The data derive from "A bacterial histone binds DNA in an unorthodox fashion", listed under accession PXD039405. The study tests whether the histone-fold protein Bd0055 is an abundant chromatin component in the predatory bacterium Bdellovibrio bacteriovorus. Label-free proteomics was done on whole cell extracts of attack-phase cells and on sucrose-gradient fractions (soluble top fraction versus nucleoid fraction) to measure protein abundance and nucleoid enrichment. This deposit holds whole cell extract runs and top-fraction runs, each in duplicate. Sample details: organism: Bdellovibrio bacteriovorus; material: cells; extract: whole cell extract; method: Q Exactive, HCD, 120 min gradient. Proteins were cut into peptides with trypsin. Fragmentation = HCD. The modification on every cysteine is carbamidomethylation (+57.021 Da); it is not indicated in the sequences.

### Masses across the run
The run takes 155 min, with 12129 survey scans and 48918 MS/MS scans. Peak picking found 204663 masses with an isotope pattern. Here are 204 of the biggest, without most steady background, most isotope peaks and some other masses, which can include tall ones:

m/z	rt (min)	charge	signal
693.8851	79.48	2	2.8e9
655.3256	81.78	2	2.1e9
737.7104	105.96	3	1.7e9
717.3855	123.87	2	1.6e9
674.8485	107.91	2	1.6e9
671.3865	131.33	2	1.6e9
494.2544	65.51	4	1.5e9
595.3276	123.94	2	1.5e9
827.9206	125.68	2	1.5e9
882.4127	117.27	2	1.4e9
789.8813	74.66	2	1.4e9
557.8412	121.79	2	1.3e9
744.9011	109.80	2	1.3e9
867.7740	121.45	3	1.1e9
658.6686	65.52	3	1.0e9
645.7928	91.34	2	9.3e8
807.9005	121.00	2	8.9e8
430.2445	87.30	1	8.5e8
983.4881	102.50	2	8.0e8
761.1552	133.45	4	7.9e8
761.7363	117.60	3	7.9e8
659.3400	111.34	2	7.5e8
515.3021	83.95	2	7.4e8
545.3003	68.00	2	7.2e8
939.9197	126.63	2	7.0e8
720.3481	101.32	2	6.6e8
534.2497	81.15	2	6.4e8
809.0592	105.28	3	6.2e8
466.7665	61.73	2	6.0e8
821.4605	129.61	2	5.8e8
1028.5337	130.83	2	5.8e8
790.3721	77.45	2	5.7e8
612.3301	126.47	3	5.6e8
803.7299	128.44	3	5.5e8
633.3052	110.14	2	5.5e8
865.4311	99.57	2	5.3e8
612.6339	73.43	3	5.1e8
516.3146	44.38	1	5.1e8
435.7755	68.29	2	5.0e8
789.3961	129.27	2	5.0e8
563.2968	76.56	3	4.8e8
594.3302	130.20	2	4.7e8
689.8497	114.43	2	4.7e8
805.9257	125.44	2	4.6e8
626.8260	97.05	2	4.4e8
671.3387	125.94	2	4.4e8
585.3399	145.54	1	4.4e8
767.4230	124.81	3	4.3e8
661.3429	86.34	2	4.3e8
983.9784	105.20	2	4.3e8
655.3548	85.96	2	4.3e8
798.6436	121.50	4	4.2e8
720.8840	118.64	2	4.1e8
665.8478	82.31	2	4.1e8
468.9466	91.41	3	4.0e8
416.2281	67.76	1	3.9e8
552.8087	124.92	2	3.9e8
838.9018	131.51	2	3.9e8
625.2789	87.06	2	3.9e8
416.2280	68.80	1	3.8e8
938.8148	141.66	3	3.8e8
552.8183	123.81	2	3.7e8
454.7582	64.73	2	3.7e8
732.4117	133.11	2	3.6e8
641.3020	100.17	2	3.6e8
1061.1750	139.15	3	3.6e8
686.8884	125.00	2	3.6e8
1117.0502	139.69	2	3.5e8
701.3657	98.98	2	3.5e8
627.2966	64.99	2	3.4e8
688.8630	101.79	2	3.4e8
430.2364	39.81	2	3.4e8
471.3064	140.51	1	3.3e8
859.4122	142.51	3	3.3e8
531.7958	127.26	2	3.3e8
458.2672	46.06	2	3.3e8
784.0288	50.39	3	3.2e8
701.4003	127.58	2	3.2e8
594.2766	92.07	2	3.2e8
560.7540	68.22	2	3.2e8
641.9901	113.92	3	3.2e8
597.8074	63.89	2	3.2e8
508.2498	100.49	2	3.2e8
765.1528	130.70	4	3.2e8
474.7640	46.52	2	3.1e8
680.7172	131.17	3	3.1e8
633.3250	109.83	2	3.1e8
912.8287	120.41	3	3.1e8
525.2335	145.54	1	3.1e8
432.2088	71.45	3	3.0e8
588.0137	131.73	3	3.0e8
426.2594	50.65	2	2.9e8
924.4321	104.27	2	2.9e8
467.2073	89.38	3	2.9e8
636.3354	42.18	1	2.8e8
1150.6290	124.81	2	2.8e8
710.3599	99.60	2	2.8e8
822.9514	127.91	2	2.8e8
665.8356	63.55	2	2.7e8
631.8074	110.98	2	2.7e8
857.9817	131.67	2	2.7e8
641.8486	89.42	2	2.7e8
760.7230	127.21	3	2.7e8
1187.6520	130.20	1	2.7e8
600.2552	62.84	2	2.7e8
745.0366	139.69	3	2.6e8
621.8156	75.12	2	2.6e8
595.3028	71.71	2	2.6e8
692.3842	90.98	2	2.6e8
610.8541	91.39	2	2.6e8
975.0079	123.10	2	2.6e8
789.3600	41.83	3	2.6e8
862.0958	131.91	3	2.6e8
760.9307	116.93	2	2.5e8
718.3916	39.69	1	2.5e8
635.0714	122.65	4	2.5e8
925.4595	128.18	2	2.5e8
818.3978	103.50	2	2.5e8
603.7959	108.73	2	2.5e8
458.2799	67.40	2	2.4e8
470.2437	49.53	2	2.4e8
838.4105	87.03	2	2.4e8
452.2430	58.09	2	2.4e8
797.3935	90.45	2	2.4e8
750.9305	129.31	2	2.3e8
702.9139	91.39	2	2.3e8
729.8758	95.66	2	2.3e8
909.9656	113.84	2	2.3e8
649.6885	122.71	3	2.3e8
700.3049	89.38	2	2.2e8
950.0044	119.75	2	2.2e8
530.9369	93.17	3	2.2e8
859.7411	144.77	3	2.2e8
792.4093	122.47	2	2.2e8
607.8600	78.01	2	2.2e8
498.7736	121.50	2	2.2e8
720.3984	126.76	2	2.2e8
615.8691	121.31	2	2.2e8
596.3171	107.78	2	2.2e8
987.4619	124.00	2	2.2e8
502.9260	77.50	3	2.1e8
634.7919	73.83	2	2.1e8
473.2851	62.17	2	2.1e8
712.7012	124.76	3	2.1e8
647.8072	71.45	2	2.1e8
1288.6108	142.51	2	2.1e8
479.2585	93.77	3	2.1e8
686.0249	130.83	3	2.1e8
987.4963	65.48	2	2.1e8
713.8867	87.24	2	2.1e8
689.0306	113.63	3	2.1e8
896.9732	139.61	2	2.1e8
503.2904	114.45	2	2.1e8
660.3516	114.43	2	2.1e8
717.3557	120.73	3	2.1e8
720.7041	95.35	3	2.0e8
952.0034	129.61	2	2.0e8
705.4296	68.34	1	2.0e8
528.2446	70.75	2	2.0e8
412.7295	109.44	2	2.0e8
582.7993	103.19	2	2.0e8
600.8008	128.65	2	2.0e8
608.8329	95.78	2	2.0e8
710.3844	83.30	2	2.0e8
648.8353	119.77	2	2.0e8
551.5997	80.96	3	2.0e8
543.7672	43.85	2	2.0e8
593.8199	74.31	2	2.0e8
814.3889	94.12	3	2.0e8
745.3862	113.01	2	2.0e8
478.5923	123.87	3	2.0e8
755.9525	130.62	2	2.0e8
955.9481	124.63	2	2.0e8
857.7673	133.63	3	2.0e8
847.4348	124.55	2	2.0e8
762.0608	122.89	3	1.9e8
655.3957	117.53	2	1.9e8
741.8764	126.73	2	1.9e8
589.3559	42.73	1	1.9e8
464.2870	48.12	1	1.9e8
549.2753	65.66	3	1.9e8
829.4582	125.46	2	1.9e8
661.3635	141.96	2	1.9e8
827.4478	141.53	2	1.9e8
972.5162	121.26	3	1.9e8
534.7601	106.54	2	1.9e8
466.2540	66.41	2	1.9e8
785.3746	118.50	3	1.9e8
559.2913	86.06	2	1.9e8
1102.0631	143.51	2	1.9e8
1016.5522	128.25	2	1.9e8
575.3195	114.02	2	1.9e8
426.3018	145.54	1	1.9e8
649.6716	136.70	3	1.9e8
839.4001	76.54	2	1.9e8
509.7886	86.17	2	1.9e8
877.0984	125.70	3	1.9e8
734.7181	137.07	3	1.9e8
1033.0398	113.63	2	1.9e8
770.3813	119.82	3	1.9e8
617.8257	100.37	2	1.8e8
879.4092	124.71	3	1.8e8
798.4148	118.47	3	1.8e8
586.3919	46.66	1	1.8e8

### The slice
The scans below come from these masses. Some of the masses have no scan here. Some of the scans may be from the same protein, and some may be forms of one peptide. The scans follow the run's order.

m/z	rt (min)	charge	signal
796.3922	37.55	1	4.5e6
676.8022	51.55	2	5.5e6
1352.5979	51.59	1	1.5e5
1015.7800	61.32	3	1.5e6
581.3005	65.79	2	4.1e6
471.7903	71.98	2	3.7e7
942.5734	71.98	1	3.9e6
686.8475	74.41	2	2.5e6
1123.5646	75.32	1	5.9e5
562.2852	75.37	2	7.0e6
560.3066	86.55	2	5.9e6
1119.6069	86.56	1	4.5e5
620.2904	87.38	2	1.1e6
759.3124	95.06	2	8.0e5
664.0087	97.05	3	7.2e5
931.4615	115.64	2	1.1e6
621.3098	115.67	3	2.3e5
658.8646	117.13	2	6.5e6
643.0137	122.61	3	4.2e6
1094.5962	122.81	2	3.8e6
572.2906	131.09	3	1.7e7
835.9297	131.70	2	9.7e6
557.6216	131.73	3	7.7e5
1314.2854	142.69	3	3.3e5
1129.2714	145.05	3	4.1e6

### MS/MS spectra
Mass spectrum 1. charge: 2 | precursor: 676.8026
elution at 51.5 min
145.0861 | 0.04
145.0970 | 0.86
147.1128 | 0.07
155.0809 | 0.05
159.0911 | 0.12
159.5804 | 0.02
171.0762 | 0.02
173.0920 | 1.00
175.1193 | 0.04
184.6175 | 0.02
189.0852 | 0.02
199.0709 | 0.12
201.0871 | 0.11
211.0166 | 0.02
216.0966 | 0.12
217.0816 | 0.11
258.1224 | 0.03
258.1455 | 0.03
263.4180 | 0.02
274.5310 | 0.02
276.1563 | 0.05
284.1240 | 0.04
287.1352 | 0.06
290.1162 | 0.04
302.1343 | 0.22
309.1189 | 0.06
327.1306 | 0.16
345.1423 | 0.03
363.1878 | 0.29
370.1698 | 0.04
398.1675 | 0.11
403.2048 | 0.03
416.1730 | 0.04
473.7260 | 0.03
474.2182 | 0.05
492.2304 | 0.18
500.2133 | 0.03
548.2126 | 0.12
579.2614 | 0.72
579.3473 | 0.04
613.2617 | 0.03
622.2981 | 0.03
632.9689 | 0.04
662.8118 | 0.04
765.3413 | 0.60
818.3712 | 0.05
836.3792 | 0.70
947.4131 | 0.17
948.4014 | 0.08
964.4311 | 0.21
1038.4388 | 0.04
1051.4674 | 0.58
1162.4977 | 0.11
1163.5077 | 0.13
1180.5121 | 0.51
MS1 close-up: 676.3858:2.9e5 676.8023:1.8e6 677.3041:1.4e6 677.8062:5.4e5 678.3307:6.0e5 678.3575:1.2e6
Peptide: TAESQAWSESEK (almost certain, 99%)
Protein: Aspartokinase (lysC, Q6MRF3)
Explained peaks:
a(2)	145.0970
y(1)	147.1128
b(2)-H2O	155.0809
W immonium	159.0911
b(2)	173.0920
int. ES-CO	189.0852
int. ES-H2O	199.0709
int. AE	201.0871
int. SQ	216.0966
int. ES	217.0816
int. AW	258.1224
y(2)-H2O	258.1455
y(2)	276.1563
b(3)-H2O	284.1240
int. SQA	287.1352
b(3)	302.1343
int. ESQ-H2O	327.1306
int. ESQ	345.1423
y(3)	363.1878
y(4)-H2O	474.2182
y(4)	492.2304
y(5)	579.2614
y(6)	765.3413
y(7)-H2O	818.3712
y(7)	836.3792
y(8)-NH3	947.4131
y(8)	964.4311
y(9)	1051.4674
y(10)-H2O	1162.4977
y(10)-H2O M+1	1163.5077
y(10)	1180.5121

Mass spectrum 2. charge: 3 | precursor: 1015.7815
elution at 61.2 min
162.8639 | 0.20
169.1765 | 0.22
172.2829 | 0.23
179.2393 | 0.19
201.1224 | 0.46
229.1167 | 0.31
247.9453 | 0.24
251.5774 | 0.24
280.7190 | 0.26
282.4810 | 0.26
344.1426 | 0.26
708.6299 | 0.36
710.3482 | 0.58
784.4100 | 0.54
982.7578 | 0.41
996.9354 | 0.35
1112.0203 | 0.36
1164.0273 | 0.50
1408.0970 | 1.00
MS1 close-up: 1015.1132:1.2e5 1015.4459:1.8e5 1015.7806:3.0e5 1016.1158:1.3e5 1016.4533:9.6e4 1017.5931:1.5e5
Peptide: unknown

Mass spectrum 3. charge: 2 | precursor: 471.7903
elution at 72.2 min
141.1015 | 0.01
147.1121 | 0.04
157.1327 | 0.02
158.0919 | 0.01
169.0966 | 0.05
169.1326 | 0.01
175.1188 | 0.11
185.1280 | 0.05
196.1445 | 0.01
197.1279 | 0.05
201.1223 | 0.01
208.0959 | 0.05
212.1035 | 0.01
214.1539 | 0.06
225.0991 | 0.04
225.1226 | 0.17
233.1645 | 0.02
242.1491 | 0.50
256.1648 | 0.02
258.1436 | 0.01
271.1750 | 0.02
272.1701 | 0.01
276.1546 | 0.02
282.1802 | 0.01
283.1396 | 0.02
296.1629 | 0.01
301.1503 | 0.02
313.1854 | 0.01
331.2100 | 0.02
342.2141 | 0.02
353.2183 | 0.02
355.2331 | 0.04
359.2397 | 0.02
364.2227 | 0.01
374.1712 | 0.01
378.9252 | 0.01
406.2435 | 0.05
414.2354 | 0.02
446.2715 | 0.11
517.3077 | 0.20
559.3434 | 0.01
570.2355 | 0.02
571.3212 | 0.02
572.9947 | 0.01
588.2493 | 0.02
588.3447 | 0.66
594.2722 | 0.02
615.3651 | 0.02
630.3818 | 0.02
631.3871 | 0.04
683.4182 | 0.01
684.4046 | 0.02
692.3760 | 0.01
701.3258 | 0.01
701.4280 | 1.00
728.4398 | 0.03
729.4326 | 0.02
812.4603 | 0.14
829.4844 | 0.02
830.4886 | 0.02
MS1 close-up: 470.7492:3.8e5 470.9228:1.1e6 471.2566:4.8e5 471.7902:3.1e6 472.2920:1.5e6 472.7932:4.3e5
Peptide: IQALDRVK (almost certain, 98%)
Protein: histidine kinase (B9G79_11855, A0A1Z3N9R3)
Explained peaks:
y(1)	147.1121
int. AL-CO	157.1327
int. AL	185.1280
a(2)	214.1539
b(2)-NH3	225.1226
b(2)	242.1491
b(3)-NH3	296.1629
b(3)	313.1854
y(6)-H2O^2+	342.2141
y(7)-H2O^2+	406.2435
y(4)	517.3077
y(6)-H2O	683.4182
y(6)-NH3	684.4046
y(6)	701.4280
y(7)-NH3	812.4603
y(7)	829.4844
y(7) M+1	830.4886

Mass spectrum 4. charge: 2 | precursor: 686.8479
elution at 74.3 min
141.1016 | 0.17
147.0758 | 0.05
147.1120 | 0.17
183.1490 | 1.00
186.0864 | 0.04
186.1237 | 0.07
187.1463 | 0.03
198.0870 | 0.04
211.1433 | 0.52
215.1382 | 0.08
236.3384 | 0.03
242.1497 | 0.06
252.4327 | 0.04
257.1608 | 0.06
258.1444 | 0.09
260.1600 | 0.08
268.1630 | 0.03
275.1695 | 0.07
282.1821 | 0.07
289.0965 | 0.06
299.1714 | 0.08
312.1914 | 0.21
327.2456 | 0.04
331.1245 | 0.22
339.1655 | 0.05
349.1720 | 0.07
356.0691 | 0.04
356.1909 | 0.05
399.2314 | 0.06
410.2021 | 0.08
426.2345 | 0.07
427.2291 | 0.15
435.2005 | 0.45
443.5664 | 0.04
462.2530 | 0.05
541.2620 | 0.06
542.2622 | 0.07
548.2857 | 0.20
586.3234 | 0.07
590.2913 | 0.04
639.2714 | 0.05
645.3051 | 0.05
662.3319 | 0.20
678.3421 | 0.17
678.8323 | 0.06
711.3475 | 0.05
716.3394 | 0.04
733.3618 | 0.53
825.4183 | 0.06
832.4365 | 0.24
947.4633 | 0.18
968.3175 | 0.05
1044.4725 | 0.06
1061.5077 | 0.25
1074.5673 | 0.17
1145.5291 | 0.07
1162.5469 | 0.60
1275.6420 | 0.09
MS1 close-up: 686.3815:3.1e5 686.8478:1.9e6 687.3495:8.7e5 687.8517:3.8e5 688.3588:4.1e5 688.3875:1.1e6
Peptide: PLTNDVANLCQK (almost certain, 99%)
Protein: Aspartokinase (lysC, Q6MRF3)
Explained peaks:
y(1)	147.1120
a(2)	183.1490
int. AN	186.0864
b(2)	211.1433
int. LT	215.1382
y(2)-H2O	257.1608
y(2)-NH3	258.1444
y(2)	275.1695
int. CQ	289.0965
int. ANL	299.1714
b(3)	312.1914
int. TND	331.1245
b(4)	426.2345
y(3)	435.2005
b(5)	541.2620
y(4)	548.2857
y(5)-NH3	645.3051
y(5)	662.3319
precursor-NH3^2+	678.3421
y(6)-NH3	716.3394
y(6)	733.3618
b(8)	825.4183
y(7)	832.4365
y(8)	947.4633
y(9)-NH3	1044.4725
y(9)	1061.5077
y(10)-NH3	1145.5291
y(10)	1162.5469
y(11)	1275.6420

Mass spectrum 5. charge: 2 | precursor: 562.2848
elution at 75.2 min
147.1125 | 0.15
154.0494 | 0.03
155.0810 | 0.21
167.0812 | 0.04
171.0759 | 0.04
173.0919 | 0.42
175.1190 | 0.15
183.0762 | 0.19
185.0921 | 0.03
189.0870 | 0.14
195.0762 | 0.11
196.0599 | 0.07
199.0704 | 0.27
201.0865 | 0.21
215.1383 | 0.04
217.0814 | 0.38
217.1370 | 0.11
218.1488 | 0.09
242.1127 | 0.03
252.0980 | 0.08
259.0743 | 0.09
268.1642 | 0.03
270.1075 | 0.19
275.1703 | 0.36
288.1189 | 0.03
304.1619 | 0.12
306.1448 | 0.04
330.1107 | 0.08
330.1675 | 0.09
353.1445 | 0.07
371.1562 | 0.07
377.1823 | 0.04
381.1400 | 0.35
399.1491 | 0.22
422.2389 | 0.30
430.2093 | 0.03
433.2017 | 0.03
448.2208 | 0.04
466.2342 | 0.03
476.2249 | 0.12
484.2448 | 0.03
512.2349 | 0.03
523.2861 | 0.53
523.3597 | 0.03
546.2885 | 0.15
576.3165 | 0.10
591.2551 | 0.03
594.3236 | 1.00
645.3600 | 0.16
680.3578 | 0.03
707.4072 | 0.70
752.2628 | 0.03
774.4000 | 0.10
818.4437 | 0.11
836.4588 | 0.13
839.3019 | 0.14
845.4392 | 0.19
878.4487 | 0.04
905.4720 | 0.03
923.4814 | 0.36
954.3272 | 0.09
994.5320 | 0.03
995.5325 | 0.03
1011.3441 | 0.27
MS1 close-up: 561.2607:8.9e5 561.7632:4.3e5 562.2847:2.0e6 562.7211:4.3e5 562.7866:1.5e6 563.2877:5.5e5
Peptide: EASELATFGAK (almost certain, 99%)
Protein: Aspartokinase (lysC, Q6MRF3)
Explained peaks:
y(1)	147.1125
a(2)	173.0919
b(2)-H2O	183.0762
int. SE-CO	189.0870
int. SE-H2O	199.0704
b(2)	201.0865
int. SE	217.0814
y(2)	218.1488
b(3)-H2O	270.1075
y(3)	275.1703
b(3)	288.1189
int. TFG	306.1448
int. SEL	330.1675
int. ATFG	377.1823
b(4)-H2O	399.1491
y(4)	422.2389
b(5)-H2O	512.2349
y(5)	523.2861
y(6)-H2O	576.3165
y(6)	594.3236
y(7)	707.4072
y(8)-H2O	818.4437
y(9)-H2O	905.4720
y(9)	923.4814

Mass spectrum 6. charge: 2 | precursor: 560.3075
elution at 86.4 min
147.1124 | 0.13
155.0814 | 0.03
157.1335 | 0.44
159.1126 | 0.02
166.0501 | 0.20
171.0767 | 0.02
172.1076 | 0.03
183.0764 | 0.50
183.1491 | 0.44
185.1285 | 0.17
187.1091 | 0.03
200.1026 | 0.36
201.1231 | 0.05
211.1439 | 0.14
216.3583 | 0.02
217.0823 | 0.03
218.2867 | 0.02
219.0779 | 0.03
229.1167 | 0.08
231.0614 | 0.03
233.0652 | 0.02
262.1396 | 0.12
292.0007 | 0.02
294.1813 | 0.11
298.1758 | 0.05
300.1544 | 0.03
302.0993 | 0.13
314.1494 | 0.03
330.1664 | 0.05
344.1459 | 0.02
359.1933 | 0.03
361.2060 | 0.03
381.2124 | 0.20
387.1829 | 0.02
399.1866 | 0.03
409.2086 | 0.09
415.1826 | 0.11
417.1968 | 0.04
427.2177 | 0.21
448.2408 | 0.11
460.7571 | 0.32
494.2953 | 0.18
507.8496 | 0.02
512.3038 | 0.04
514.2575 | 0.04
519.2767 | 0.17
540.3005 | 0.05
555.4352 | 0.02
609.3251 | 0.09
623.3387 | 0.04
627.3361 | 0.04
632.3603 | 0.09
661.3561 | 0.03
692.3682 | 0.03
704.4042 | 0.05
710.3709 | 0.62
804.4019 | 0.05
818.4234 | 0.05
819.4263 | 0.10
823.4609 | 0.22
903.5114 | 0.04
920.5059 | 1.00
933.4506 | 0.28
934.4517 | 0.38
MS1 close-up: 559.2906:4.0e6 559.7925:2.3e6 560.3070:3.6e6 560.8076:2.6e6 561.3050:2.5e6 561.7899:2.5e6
Peptide: AQPISEISFK (almost certain, 99%)
Protein: Aspartokinase (lysC, Q6MRF3)
Explained peaks:
y(1)	147.1124
a(2)	172.1076
b(2)-NH3	183.0764
int. PI-CO	183.1491
b(2)	200.1026
int. IS	201.1231
int. PI	211.1439
int. SE	217.0823
y(2)	294.1813
int. PIS	298.1758
int. ISE	330.1664
y(3)	381.2124
int. SEIS	417.1968
int. PISE	427.2177
y(8)^2+	460.7571
y(4)	494.2953
int. PISEI	540.3005
y(5)	623.3387
int. PISEIS	627.3361
y(6)	710.3709
y(7)	823.4609
y(8)	920.5059

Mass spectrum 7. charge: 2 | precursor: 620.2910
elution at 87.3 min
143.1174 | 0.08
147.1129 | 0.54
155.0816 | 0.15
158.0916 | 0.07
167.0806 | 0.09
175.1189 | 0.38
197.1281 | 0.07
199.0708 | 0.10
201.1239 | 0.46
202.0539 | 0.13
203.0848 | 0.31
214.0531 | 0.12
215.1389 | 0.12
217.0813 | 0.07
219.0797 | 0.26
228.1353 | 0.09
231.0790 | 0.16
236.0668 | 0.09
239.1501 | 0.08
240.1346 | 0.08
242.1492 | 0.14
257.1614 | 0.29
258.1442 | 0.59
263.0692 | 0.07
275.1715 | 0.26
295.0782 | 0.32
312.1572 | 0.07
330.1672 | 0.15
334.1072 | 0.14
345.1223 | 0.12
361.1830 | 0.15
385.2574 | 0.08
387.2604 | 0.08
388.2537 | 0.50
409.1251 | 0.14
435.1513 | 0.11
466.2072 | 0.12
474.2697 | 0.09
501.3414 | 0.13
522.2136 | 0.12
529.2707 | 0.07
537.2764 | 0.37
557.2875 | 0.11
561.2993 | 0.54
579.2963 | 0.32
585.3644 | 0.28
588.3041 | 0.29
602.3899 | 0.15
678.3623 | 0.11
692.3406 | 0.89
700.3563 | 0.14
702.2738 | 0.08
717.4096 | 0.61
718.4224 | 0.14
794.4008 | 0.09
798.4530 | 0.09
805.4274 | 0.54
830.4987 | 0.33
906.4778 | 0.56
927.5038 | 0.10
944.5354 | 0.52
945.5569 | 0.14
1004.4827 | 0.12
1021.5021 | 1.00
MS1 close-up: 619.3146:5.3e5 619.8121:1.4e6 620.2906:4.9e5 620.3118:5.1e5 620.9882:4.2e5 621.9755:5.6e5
Peptide: AM[Oxidation]DTLMSLGER (almost certain, 99%)
Protein: Aspartokinase (lysC, Q6MRF3)
Explained peaks:
b(2)-CH4SO	155.0816
y(1)-NH3	158.0916
y(1)	175.1189
b(2)	219.0797
int. SLG-H2O	240.1346
int. SLG	258.1442
int. DTL-H2O	312.1572
int. DTL	330.1672
b(3)	334.1072
y(3)	361.1830
b(4)	435.1513
y(4)	474.2697
y(5)	561.2993
y(6)	692.3406
y(7)	805.4274
y(8)	906.4778
y(9)-NH3	1004.4827
y(9)	1021.5021

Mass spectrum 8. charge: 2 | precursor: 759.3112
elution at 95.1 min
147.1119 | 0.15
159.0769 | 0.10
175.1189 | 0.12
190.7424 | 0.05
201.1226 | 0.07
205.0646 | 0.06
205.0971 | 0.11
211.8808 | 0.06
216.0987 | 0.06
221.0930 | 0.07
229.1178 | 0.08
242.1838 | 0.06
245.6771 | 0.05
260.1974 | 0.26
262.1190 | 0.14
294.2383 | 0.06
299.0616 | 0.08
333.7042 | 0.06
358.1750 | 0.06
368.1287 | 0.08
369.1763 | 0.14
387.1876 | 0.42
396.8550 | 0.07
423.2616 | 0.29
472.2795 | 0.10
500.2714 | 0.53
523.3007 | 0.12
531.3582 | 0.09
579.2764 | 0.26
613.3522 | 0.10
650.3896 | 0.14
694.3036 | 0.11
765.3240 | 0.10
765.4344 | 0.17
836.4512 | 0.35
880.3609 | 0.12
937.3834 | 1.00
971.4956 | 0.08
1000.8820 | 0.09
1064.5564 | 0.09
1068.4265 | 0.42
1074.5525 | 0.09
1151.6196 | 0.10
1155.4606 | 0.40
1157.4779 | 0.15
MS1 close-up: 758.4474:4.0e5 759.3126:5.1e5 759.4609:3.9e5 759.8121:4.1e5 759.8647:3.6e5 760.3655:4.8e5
Peptide: FGGTSMGDADCMLR (almost certain, 99%)
Protein: Aspartokinase (lysC, Q6MRF3)
Explained peaks:
y(1)	175.1189
b(2)	205.0971
int. GGT	216.0987
b(3)	262.1190
y(4)	579.2764
y(5)	694.3036
y(7)	880.3609
y(8)	937.3834
y(9)	1068.4265
y(10)	1155.4606

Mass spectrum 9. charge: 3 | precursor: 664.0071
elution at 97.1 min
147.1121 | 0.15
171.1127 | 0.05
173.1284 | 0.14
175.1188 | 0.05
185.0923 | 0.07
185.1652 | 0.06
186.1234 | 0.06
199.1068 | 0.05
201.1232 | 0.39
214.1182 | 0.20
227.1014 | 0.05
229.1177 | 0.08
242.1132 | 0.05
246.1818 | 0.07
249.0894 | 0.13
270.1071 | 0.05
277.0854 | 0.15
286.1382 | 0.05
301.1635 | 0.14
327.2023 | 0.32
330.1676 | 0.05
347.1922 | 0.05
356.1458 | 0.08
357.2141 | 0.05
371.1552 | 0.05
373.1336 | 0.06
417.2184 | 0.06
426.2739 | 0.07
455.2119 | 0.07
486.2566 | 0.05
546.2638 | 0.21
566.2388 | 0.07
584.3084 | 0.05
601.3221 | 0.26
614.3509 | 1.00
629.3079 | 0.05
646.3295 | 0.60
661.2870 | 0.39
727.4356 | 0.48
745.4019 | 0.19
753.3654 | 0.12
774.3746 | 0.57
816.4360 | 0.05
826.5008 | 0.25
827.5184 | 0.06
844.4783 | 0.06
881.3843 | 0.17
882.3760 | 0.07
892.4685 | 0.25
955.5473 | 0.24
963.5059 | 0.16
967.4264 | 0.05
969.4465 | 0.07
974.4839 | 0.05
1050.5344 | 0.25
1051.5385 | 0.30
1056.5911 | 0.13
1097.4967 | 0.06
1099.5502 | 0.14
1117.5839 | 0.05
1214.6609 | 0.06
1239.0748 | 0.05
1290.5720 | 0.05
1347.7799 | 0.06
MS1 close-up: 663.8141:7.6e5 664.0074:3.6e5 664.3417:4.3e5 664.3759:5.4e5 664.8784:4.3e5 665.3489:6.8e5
Peptide: KIDLSGISSDTVIDEQNR (almost certain, 99%)
Protein: Lipoprotein (Bd3719, Q6MH42)
Explained peaks:
y(1)	175.1188
b(3)	357.2141
int. DEQ	373.1336
y(3)	417.2184
y(4)	546.2638
b(6)	614.3509
y(5)	661.2870
b(7)	727.4356
y(6)	774.3746
y(8)	974.4839
b(11)	1117.5839

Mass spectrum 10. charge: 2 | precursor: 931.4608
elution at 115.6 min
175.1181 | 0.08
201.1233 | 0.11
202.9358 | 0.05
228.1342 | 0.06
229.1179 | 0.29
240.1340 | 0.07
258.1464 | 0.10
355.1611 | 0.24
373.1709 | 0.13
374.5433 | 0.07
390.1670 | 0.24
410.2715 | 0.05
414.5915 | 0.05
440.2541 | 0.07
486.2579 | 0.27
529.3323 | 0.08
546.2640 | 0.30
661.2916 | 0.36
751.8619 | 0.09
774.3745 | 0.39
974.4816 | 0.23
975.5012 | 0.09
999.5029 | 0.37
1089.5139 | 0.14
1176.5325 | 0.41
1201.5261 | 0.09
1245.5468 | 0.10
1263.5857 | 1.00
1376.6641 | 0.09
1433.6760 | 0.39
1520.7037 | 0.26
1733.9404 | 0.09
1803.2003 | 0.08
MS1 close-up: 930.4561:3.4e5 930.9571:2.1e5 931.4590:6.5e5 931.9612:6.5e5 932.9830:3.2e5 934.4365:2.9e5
Compared with scan 9, the neutral mass is about 128.09 Da lighter. Recurring here: that scan's y(1), y(4), y(5), y(6) and y(8). Shifted by that mass: that scan's b(3) to 229.1179 (b(2) here), b(6) to 486.2579 (b(5) here).
Peptide: IDLSGISSDTVIDEQNR (almost certain, 99%)
Protein: Lipoprotein (Bd3719, Q6MH42)
Explained peaks:
y(1)	175.1181
a(2)	201.1233
b(2)	229.1179
int. LSG-H2O	240.1340
int. LSG	258.1464
int. DLSG	373.1709
b(5)	486.2579
y(4)	546.2640
y(5)	661.2916
y(14)-H2O^2+	751.8619
y(6)	774.3745
y(8)	974.4816
y(9)	1089.5139
y(10)	1176.5325
y(11)-H2O	1245.5468
y(11)	1263.5857
y(12)	1376.6641
y(13)	1433.6760
y(14)	1520.7037

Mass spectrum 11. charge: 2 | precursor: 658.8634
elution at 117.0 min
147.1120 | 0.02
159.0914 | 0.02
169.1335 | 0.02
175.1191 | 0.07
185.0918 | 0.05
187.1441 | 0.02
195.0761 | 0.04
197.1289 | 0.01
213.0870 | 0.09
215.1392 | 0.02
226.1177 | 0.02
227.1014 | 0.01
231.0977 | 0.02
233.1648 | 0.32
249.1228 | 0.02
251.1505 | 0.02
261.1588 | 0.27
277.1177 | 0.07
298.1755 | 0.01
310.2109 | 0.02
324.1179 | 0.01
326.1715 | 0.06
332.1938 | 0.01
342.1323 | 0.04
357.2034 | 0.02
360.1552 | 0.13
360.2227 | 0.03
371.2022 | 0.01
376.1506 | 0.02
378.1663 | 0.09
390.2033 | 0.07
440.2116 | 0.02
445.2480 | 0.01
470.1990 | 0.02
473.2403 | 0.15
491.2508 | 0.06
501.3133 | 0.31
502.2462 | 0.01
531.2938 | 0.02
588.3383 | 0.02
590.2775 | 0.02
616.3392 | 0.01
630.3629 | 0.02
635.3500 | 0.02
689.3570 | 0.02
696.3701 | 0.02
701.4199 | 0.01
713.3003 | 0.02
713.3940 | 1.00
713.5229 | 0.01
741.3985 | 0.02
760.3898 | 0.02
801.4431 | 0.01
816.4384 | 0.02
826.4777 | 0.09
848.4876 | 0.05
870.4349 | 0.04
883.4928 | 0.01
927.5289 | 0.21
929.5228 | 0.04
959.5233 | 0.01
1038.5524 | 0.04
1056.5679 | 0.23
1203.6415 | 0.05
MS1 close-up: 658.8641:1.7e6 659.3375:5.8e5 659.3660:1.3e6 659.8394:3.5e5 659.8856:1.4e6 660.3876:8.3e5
Peptide: IFETIPDINVR (almost certain, 99%)
Protein: Aspartokinase (lysC, Q6MRF3)
Explained peaks:
y(1)	175.1191
int. TI-CO	187.1441
int. TI-H2O	197.1289
int. TI	215.1392
int. ET	231.0977
a(2)	233.1648
int. FE-CO	249.1228
b(2)	261.1588
int. FE	277.1177
int. IPD	326.1715
y(6)^2+	357.2034
int. FET-H2O	360.1552
y(3)-NH3	371.2022
int. FET	378.1663
b(3)	390.2033
int. PDIN	440.2116
b(4)-H2O	473.2403
b(4)	491.2508
y(4)	501.3133
y(5)	616.3392
y(6)-NH3	696.3701
y(6)	713.3940
y(7)	826.4777
y(8)	927.5289
y(9)-H2O	1038.5524
y(9)	1056.5679
y(10)	1203.6415
Looks chimeric with: DPEQFIEVVNK (2+), giving y(1) 147.1120, b(2) 213.0870, b(3) 342.1323, y(3) 360.2227, y(5) 588.3383, y(6) 701.4199, y(7) 848.4876

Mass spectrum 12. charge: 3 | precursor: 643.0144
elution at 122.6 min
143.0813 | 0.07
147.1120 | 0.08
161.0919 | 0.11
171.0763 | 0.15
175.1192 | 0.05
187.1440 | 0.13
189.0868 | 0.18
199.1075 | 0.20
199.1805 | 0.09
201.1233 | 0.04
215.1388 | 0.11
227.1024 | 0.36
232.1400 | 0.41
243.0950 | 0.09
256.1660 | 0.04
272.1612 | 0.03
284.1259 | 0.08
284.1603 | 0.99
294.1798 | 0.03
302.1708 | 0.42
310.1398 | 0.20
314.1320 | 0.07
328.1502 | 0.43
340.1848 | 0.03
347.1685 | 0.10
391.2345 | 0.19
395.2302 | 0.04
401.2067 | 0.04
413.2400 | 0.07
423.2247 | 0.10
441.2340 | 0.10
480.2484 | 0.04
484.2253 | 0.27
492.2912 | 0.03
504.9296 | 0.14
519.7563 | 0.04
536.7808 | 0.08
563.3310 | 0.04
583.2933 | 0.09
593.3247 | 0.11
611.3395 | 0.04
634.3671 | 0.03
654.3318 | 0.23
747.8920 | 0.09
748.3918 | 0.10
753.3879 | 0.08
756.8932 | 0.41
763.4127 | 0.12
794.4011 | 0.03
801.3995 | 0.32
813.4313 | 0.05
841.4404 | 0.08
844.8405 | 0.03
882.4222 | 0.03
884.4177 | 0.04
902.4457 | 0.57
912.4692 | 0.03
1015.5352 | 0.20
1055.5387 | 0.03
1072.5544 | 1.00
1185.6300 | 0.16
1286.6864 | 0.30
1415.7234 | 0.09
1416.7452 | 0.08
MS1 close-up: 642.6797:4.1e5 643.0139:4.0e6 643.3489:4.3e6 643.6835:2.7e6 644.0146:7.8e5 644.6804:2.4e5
Peptide: unassigned

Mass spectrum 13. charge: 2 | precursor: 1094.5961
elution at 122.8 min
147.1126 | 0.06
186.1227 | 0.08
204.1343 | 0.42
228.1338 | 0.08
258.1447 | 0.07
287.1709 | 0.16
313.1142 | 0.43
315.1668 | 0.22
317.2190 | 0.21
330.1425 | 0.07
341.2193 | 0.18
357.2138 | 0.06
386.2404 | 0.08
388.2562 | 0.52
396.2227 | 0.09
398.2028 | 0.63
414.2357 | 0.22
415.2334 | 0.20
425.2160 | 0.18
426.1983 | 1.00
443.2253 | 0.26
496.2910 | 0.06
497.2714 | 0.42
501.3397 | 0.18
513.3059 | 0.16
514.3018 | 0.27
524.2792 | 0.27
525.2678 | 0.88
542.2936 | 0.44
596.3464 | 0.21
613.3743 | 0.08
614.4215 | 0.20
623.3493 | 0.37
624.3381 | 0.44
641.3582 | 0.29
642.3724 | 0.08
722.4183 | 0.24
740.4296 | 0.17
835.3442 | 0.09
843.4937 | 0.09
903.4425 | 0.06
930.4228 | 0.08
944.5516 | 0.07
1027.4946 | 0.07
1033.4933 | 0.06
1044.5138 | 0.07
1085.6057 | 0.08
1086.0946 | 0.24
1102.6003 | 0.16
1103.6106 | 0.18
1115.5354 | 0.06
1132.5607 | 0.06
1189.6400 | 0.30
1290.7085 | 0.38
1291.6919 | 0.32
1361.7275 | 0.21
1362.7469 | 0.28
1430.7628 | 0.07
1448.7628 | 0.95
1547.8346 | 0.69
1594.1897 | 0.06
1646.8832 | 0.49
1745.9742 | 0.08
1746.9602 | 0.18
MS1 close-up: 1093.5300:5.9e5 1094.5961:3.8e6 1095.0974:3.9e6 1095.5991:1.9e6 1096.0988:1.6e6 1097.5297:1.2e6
Peptide: QGSGLVVVSATSGTTNDLIALGK (almost certain, 99%)
Protein: Aspartokinase (lysC, Q6MRF3)
Explained peaks:
y(1)	147.1126
y(2)-H2O	186.1227
y(2)	204.1343
int. SGL	258.1447
b(4)-NH3	313.1142
int. GSGL	315.1668
y(3)	317.2190
b(4)	330.1425
int. SGLV	357.2138
y(4)	388.2562
a(5)	415.2334
b(5)-H2O	425.2160
b(5)-NH3	426.1983
b(5)	443.2253
y(5)	501.3397
a(6)	514.3018
b(6)-H2O	524.2792
b(6)-NH3	525.2678
b(6)	542.2936
y(6)	614.4215
b(7)-H2O	623.3493
b(7)-NH3	624.3381
b(7)	641.3582
b(8)-H2O	722.4183
b(8)	740.4296
y(8)	843.4937
y(9)	944.5516
precursor-NH3^2+	1086.0946
y(11)	1102.6003
y(11) M+1	1103.6106
y(12)	1189.6400
y(13)	1290.7085
y(14)	1361.7275
y(15)-H2O	1430.7628
y(15)	1448.7628
y(16)	1547.8346
y(17)	1646.8832
y(18)	1745.9742

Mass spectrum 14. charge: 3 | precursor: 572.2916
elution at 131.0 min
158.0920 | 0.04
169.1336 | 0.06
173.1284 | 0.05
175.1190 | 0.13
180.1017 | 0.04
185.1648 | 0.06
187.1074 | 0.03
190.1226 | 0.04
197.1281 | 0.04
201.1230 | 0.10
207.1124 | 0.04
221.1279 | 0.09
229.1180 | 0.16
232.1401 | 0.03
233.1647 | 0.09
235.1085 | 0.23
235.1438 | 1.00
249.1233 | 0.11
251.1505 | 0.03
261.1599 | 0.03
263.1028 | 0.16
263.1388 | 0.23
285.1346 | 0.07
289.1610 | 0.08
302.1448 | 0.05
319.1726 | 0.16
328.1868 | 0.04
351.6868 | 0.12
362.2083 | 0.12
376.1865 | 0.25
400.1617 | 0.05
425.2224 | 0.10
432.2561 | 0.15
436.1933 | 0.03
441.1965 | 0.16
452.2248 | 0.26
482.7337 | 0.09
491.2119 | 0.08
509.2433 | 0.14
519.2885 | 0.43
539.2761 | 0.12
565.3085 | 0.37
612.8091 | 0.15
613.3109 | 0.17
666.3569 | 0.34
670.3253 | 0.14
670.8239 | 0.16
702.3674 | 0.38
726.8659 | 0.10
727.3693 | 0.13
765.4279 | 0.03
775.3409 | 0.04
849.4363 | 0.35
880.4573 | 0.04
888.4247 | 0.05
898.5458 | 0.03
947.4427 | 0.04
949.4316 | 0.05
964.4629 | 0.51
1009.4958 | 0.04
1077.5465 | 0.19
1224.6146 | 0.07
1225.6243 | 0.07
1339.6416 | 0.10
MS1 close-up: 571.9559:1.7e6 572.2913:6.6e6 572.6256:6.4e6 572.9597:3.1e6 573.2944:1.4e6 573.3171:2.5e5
Peptide: YVIDFLDFHIYNR (about even, 50%); or YVIDFLDFHLYNR (about even, 50%)
Protein: Lipoprotein signal peptidase (lspA, Q6MI15)
Explained peaks, assuming the first:
y(1)-NH3	158.0920
y(1)	175.1190
int. ID-CO	201.1230
int. ID	229.1180
int. FL-CO	233.1647
int. DF-CO	235.1085
a(2)	235.1438
int. HI	251.1505
int. FL	261.1599
int. DF	263.1028
b(2)	263.1388
int. FH	285.1346
y(2)	289.1610
int. VID	328.1868
y(5)^2+	351.6868
int. IDF	376.1865
int. DFH	400.1617
y(6)^2+	425.2224
y(3)	452.2248
y(7)^2+	482.7337
int. DFLD	491.2119
y(8)^2+	539.2761
y(4)	565.3085
y(9)^2+	612.8091
y(9)^2+ M+1	613.3109
y(10)^2+	670.3253
y(10)^2+ M+1	670.8239
y(5)	702.3674
y(11)^2+	726.8659
y(11)^2+ M+1	727.3693
y(6)	849.4363
y(7)-NH3	947.4427
y(7)	964.4629
y(8)	1077.5465
y(9)	1224.6146
y(9) M+1	1225.6243
y(10)	1339.6416

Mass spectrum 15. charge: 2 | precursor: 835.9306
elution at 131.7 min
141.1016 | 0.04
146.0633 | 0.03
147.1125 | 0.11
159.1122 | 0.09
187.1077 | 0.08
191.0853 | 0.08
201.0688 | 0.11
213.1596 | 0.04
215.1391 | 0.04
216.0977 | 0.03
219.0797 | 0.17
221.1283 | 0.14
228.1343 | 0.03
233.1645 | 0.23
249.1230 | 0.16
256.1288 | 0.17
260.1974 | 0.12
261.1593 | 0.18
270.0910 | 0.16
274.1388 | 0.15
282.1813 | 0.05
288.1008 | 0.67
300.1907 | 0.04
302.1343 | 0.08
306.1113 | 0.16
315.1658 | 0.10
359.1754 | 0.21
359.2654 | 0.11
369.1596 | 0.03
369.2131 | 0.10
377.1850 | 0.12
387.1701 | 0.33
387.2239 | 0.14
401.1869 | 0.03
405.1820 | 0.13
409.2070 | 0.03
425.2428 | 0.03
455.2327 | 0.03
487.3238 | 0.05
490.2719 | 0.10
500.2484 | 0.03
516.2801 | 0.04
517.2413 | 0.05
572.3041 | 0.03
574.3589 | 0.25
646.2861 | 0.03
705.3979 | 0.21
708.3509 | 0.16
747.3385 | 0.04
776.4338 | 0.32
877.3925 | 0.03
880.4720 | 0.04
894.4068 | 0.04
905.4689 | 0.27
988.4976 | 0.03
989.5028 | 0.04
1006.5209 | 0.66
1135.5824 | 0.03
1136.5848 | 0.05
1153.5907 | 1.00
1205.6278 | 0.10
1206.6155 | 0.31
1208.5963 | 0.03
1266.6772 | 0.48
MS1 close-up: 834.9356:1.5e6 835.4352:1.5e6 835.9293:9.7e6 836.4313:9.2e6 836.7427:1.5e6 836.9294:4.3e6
Peptide: MSSVLFTEAMSQVLK (almost certain, 99%)
Protein: Aspartokinase (lysC, Q6MRF3)
Explained peaks:
y(1)	147.1125
int. SV-CO	159.1122
int. SV	187.1077
a(2)	191.0853
b(2)-H2O	201.0688
int. VL	213.1596
int. SQ	216.0977
b(2)	219.0797
int. FT-CO	221.1283
int. QV	228.1343
int. LF-CO	233.1645
int. FT	249.1230
int. SSV-H2O	256.1288
y(2)	260.1974
int. LF	261.1593
int. SSV	274.1388
int. SVL-H2O	282.1813
b(3)-H2O	288.1008
int. SVL	300.1907
int. TEA	302.1343
b(3)	306.1113
int. SQV	315.1658
y(3)	359.2654
a(4)	377.1850
b(4)-H2O	387.1701
int. SSVL	387.2239
b(4)	405.1820
y(4)	487.3238
b(5)-H2O	500.2484
y(5)	574.3589
y(6)	705.3979
y(7)	776.4338
y(8)	905.4689
y(9)-NH3	989.5028
y(9)	1006.5209
y(10)-H2O	1135.5824
y(10)-H2O M+1	1136.5848
y(10)	1153.5907
y(11)	1266.6772

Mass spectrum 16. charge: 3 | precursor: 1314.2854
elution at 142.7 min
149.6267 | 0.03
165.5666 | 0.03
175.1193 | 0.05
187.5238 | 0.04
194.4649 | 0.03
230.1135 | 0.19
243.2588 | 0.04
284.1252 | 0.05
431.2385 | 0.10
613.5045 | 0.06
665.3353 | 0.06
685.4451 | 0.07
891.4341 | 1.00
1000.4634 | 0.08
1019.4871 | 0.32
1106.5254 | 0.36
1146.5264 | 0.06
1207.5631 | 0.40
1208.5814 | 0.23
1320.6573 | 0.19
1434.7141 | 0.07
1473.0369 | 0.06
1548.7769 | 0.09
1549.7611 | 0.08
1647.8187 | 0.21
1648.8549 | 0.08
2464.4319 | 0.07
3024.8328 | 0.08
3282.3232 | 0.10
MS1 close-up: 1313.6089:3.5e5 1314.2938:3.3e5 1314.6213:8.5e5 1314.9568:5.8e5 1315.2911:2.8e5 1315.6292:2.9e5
Peptide: ATEVAGQDEVDGDEISFEGPFVVDLLTSQPESFGQAR with an M+1 precursor (highly likely, 90%)
Protein: Lipoprotein (Bd3719, Q6MH42)
Explained peaks:
y(1)	175.1193
b(3)-H2O	284.1252
y(4)	431.2385
y(6)	665.3353
y(8)	891.4341
b(10)	1000.4634
y(9)	1019.4871
y(10)	1106.5254
y(11)	1207.5631
y(12)	1320.6573
y(14)	1548.7769
y(15)	1647.8187

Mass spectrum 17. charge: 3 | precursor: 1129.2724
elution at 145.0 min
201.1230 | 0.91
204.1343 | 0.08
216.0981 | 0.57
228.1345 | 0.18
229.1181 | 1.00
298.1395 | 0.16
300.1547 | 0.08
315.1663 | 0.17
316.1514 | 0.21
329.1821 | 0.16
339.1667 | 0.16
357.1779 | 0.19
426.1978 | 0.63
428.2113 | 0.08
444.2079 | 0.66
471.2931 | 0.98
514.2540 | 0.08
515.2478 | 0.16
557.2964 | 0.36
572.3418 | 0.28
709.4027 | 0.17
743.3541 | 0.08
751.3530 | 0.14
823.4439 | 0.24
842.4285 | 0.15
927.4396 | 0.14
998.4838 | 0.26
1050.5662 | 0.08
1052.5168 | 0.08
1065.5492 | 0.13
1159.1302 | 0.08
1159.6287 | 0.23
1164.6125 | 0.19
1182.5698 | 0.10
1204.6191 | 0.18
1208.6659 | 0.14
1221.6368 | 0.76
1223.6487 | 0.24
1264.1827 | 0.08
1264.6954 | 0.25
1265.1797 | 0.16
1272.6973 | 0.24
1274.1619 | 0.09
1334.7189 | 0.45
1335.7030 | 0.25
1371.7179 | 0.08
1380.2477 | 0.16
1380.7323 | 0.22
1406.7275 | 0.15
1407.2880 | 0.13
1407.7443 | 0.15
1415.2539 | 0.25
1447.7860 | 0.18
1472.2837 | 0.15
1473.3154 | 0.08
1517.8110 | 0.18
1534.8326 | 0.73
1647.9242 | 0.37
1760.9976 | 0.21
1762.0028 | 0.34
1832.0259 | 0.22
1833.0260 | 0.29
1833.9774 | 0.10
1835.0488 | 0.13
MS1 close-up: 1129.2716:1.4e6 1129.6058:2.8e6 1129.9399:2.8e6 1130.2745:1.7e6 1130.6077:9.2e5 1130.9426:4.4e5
Peptide: DLSQIADVQVEENLALISLIGNNINHTPGLGK (almost certain, 99%)
Protein: Aspartokinase (lysC, Q6MRF3)
Explained peaks:
a(2)	201.1230
y(2)	204.1343
int. SQ	216.0981
int. VQ	228.1345
b(2)	229.1181
b(3)-H2O	298.1395
int. IAD	300.1547
b(3)	316.1514
int. LSQ	329.1821
int. QVE-H2O	339.1667
int. QVE	357.1779
b(4)-H2O	426.1978
int. QIAD	428.2113
b(4)	444.2079
y(5)	471.2931
b(5)	557.2964
y(6)	572.3418
y(7)	709.4027
b(7)	743.3541
y(8)	823.4439
b(8)	842.4285
y(10)	1050.5662
b(10)-NH3	1052.5168
y(22)^2+	1159.1302
y(11)	1164.6125
y(12)-NH3	1204.6191
y(23)^2+	1208.6659
y(12)	1221.6368
y(24)-NH3^2+	1264.1827
y(24)-NH3^2+ M+1	1264.6954
y(24)^2+	1272.6973
y(13)	1334.7189
y(27)-NH3^2+	1406.7275
b(26)^2+	1407.7443
y(27)^2+	1415.2539
y(14)	1447.7860
y(15)-NH3	1517.8110
y(15)	1534.8326
y(16)	1647.9242
y(17)	1760.9976
y(17) M+1	1762.0028
y(18)	1832.0259
y(18) M+1	1833.0260
b(17)-H2O	1833.9774

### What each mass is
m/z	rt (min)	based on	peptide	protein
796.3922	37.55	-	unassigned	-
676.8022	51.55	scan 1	TAESQAWSESEK	lysC
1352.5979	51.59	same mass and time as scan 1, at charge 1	TAESQAWSESEK	lysC
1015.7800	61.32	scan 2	unassigned	-
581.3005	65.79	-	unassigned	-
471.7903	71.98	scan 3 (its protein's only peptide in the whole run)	IQALDRVK	histidine kinase (A0A1Z3N9R3) (rests on one peptide)
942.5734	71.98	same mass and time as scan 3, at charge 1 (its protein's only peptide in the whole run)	IQALDRVK	histidine kinase (A0A1Z3N9R3) (rests on one peptide)
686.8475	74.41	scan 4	PLTNDVANLCQK	lysC
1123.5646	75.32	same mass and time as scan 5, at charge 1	EASELATFGAK	lysC
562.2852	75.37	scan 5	EASELATFGAK	lysC
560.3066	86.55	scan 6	AQPISEISFK	lysC
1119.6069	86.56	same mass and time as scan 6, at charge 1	AQPISEISFK	lysC
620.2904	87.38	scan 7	AM[Oxidation]DTLMSLGER	lysC
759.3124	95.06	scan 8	FGGTSMGDADCMLR	lysC
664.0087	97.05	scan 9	KIDLSGISSDTVIDEQNR	Lipoprotein (Q6MH42)
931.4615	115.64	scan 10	IDLSGISSDTVIDEQNR	Lipoprotein (Q6MH42)
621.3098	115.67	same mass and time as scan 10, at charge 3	IDLSGISSDTVIDEQNR	Lipoprotein (Q6MH42)
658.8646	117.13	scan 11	IFETIPDINVR	lysC
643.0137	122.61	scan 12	unassigned	-
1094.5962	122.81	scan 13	QGSGLVVVSATSGTTNDLIALGK	lysC
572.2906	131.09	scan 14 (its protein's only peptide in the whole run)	YVIDFLDFHIYNR (I or L uncertain)	lspA (rests on one peptide)
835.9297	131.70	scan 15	MSSVLFTEAMSQVLK	lysC
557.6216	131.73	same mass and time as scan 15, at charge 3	MSSVLFTEAMSQVLK	lysC
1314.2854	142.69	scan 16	ATEVAGQDEVDGDEISFEGPFVVDLLTSQPESFGQAR with an M+1 precursor	Lipoprotein (Q6MH42)
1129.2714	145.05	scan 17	DLSQIADVQVEENLALISLIGNNINHTPGLGK	lysC

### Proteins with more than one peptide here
- Scans 1, 4, 5, 6, 7, 8, 11, 13, 15 and 17: 10 peptides of Aspartokinase (lysC, Q6MRF3). These scans cover residues 9-22, 30-64, 114-139, 167-178, 248-268, 377-408 and 410-420 of its 460 residues.
- Scans 9, 10 and 16: 3 peptides of Lipoprotein (Bd3719, Q6MH42). These scans cover residues 97-133 and 214-231 of its 280 residues.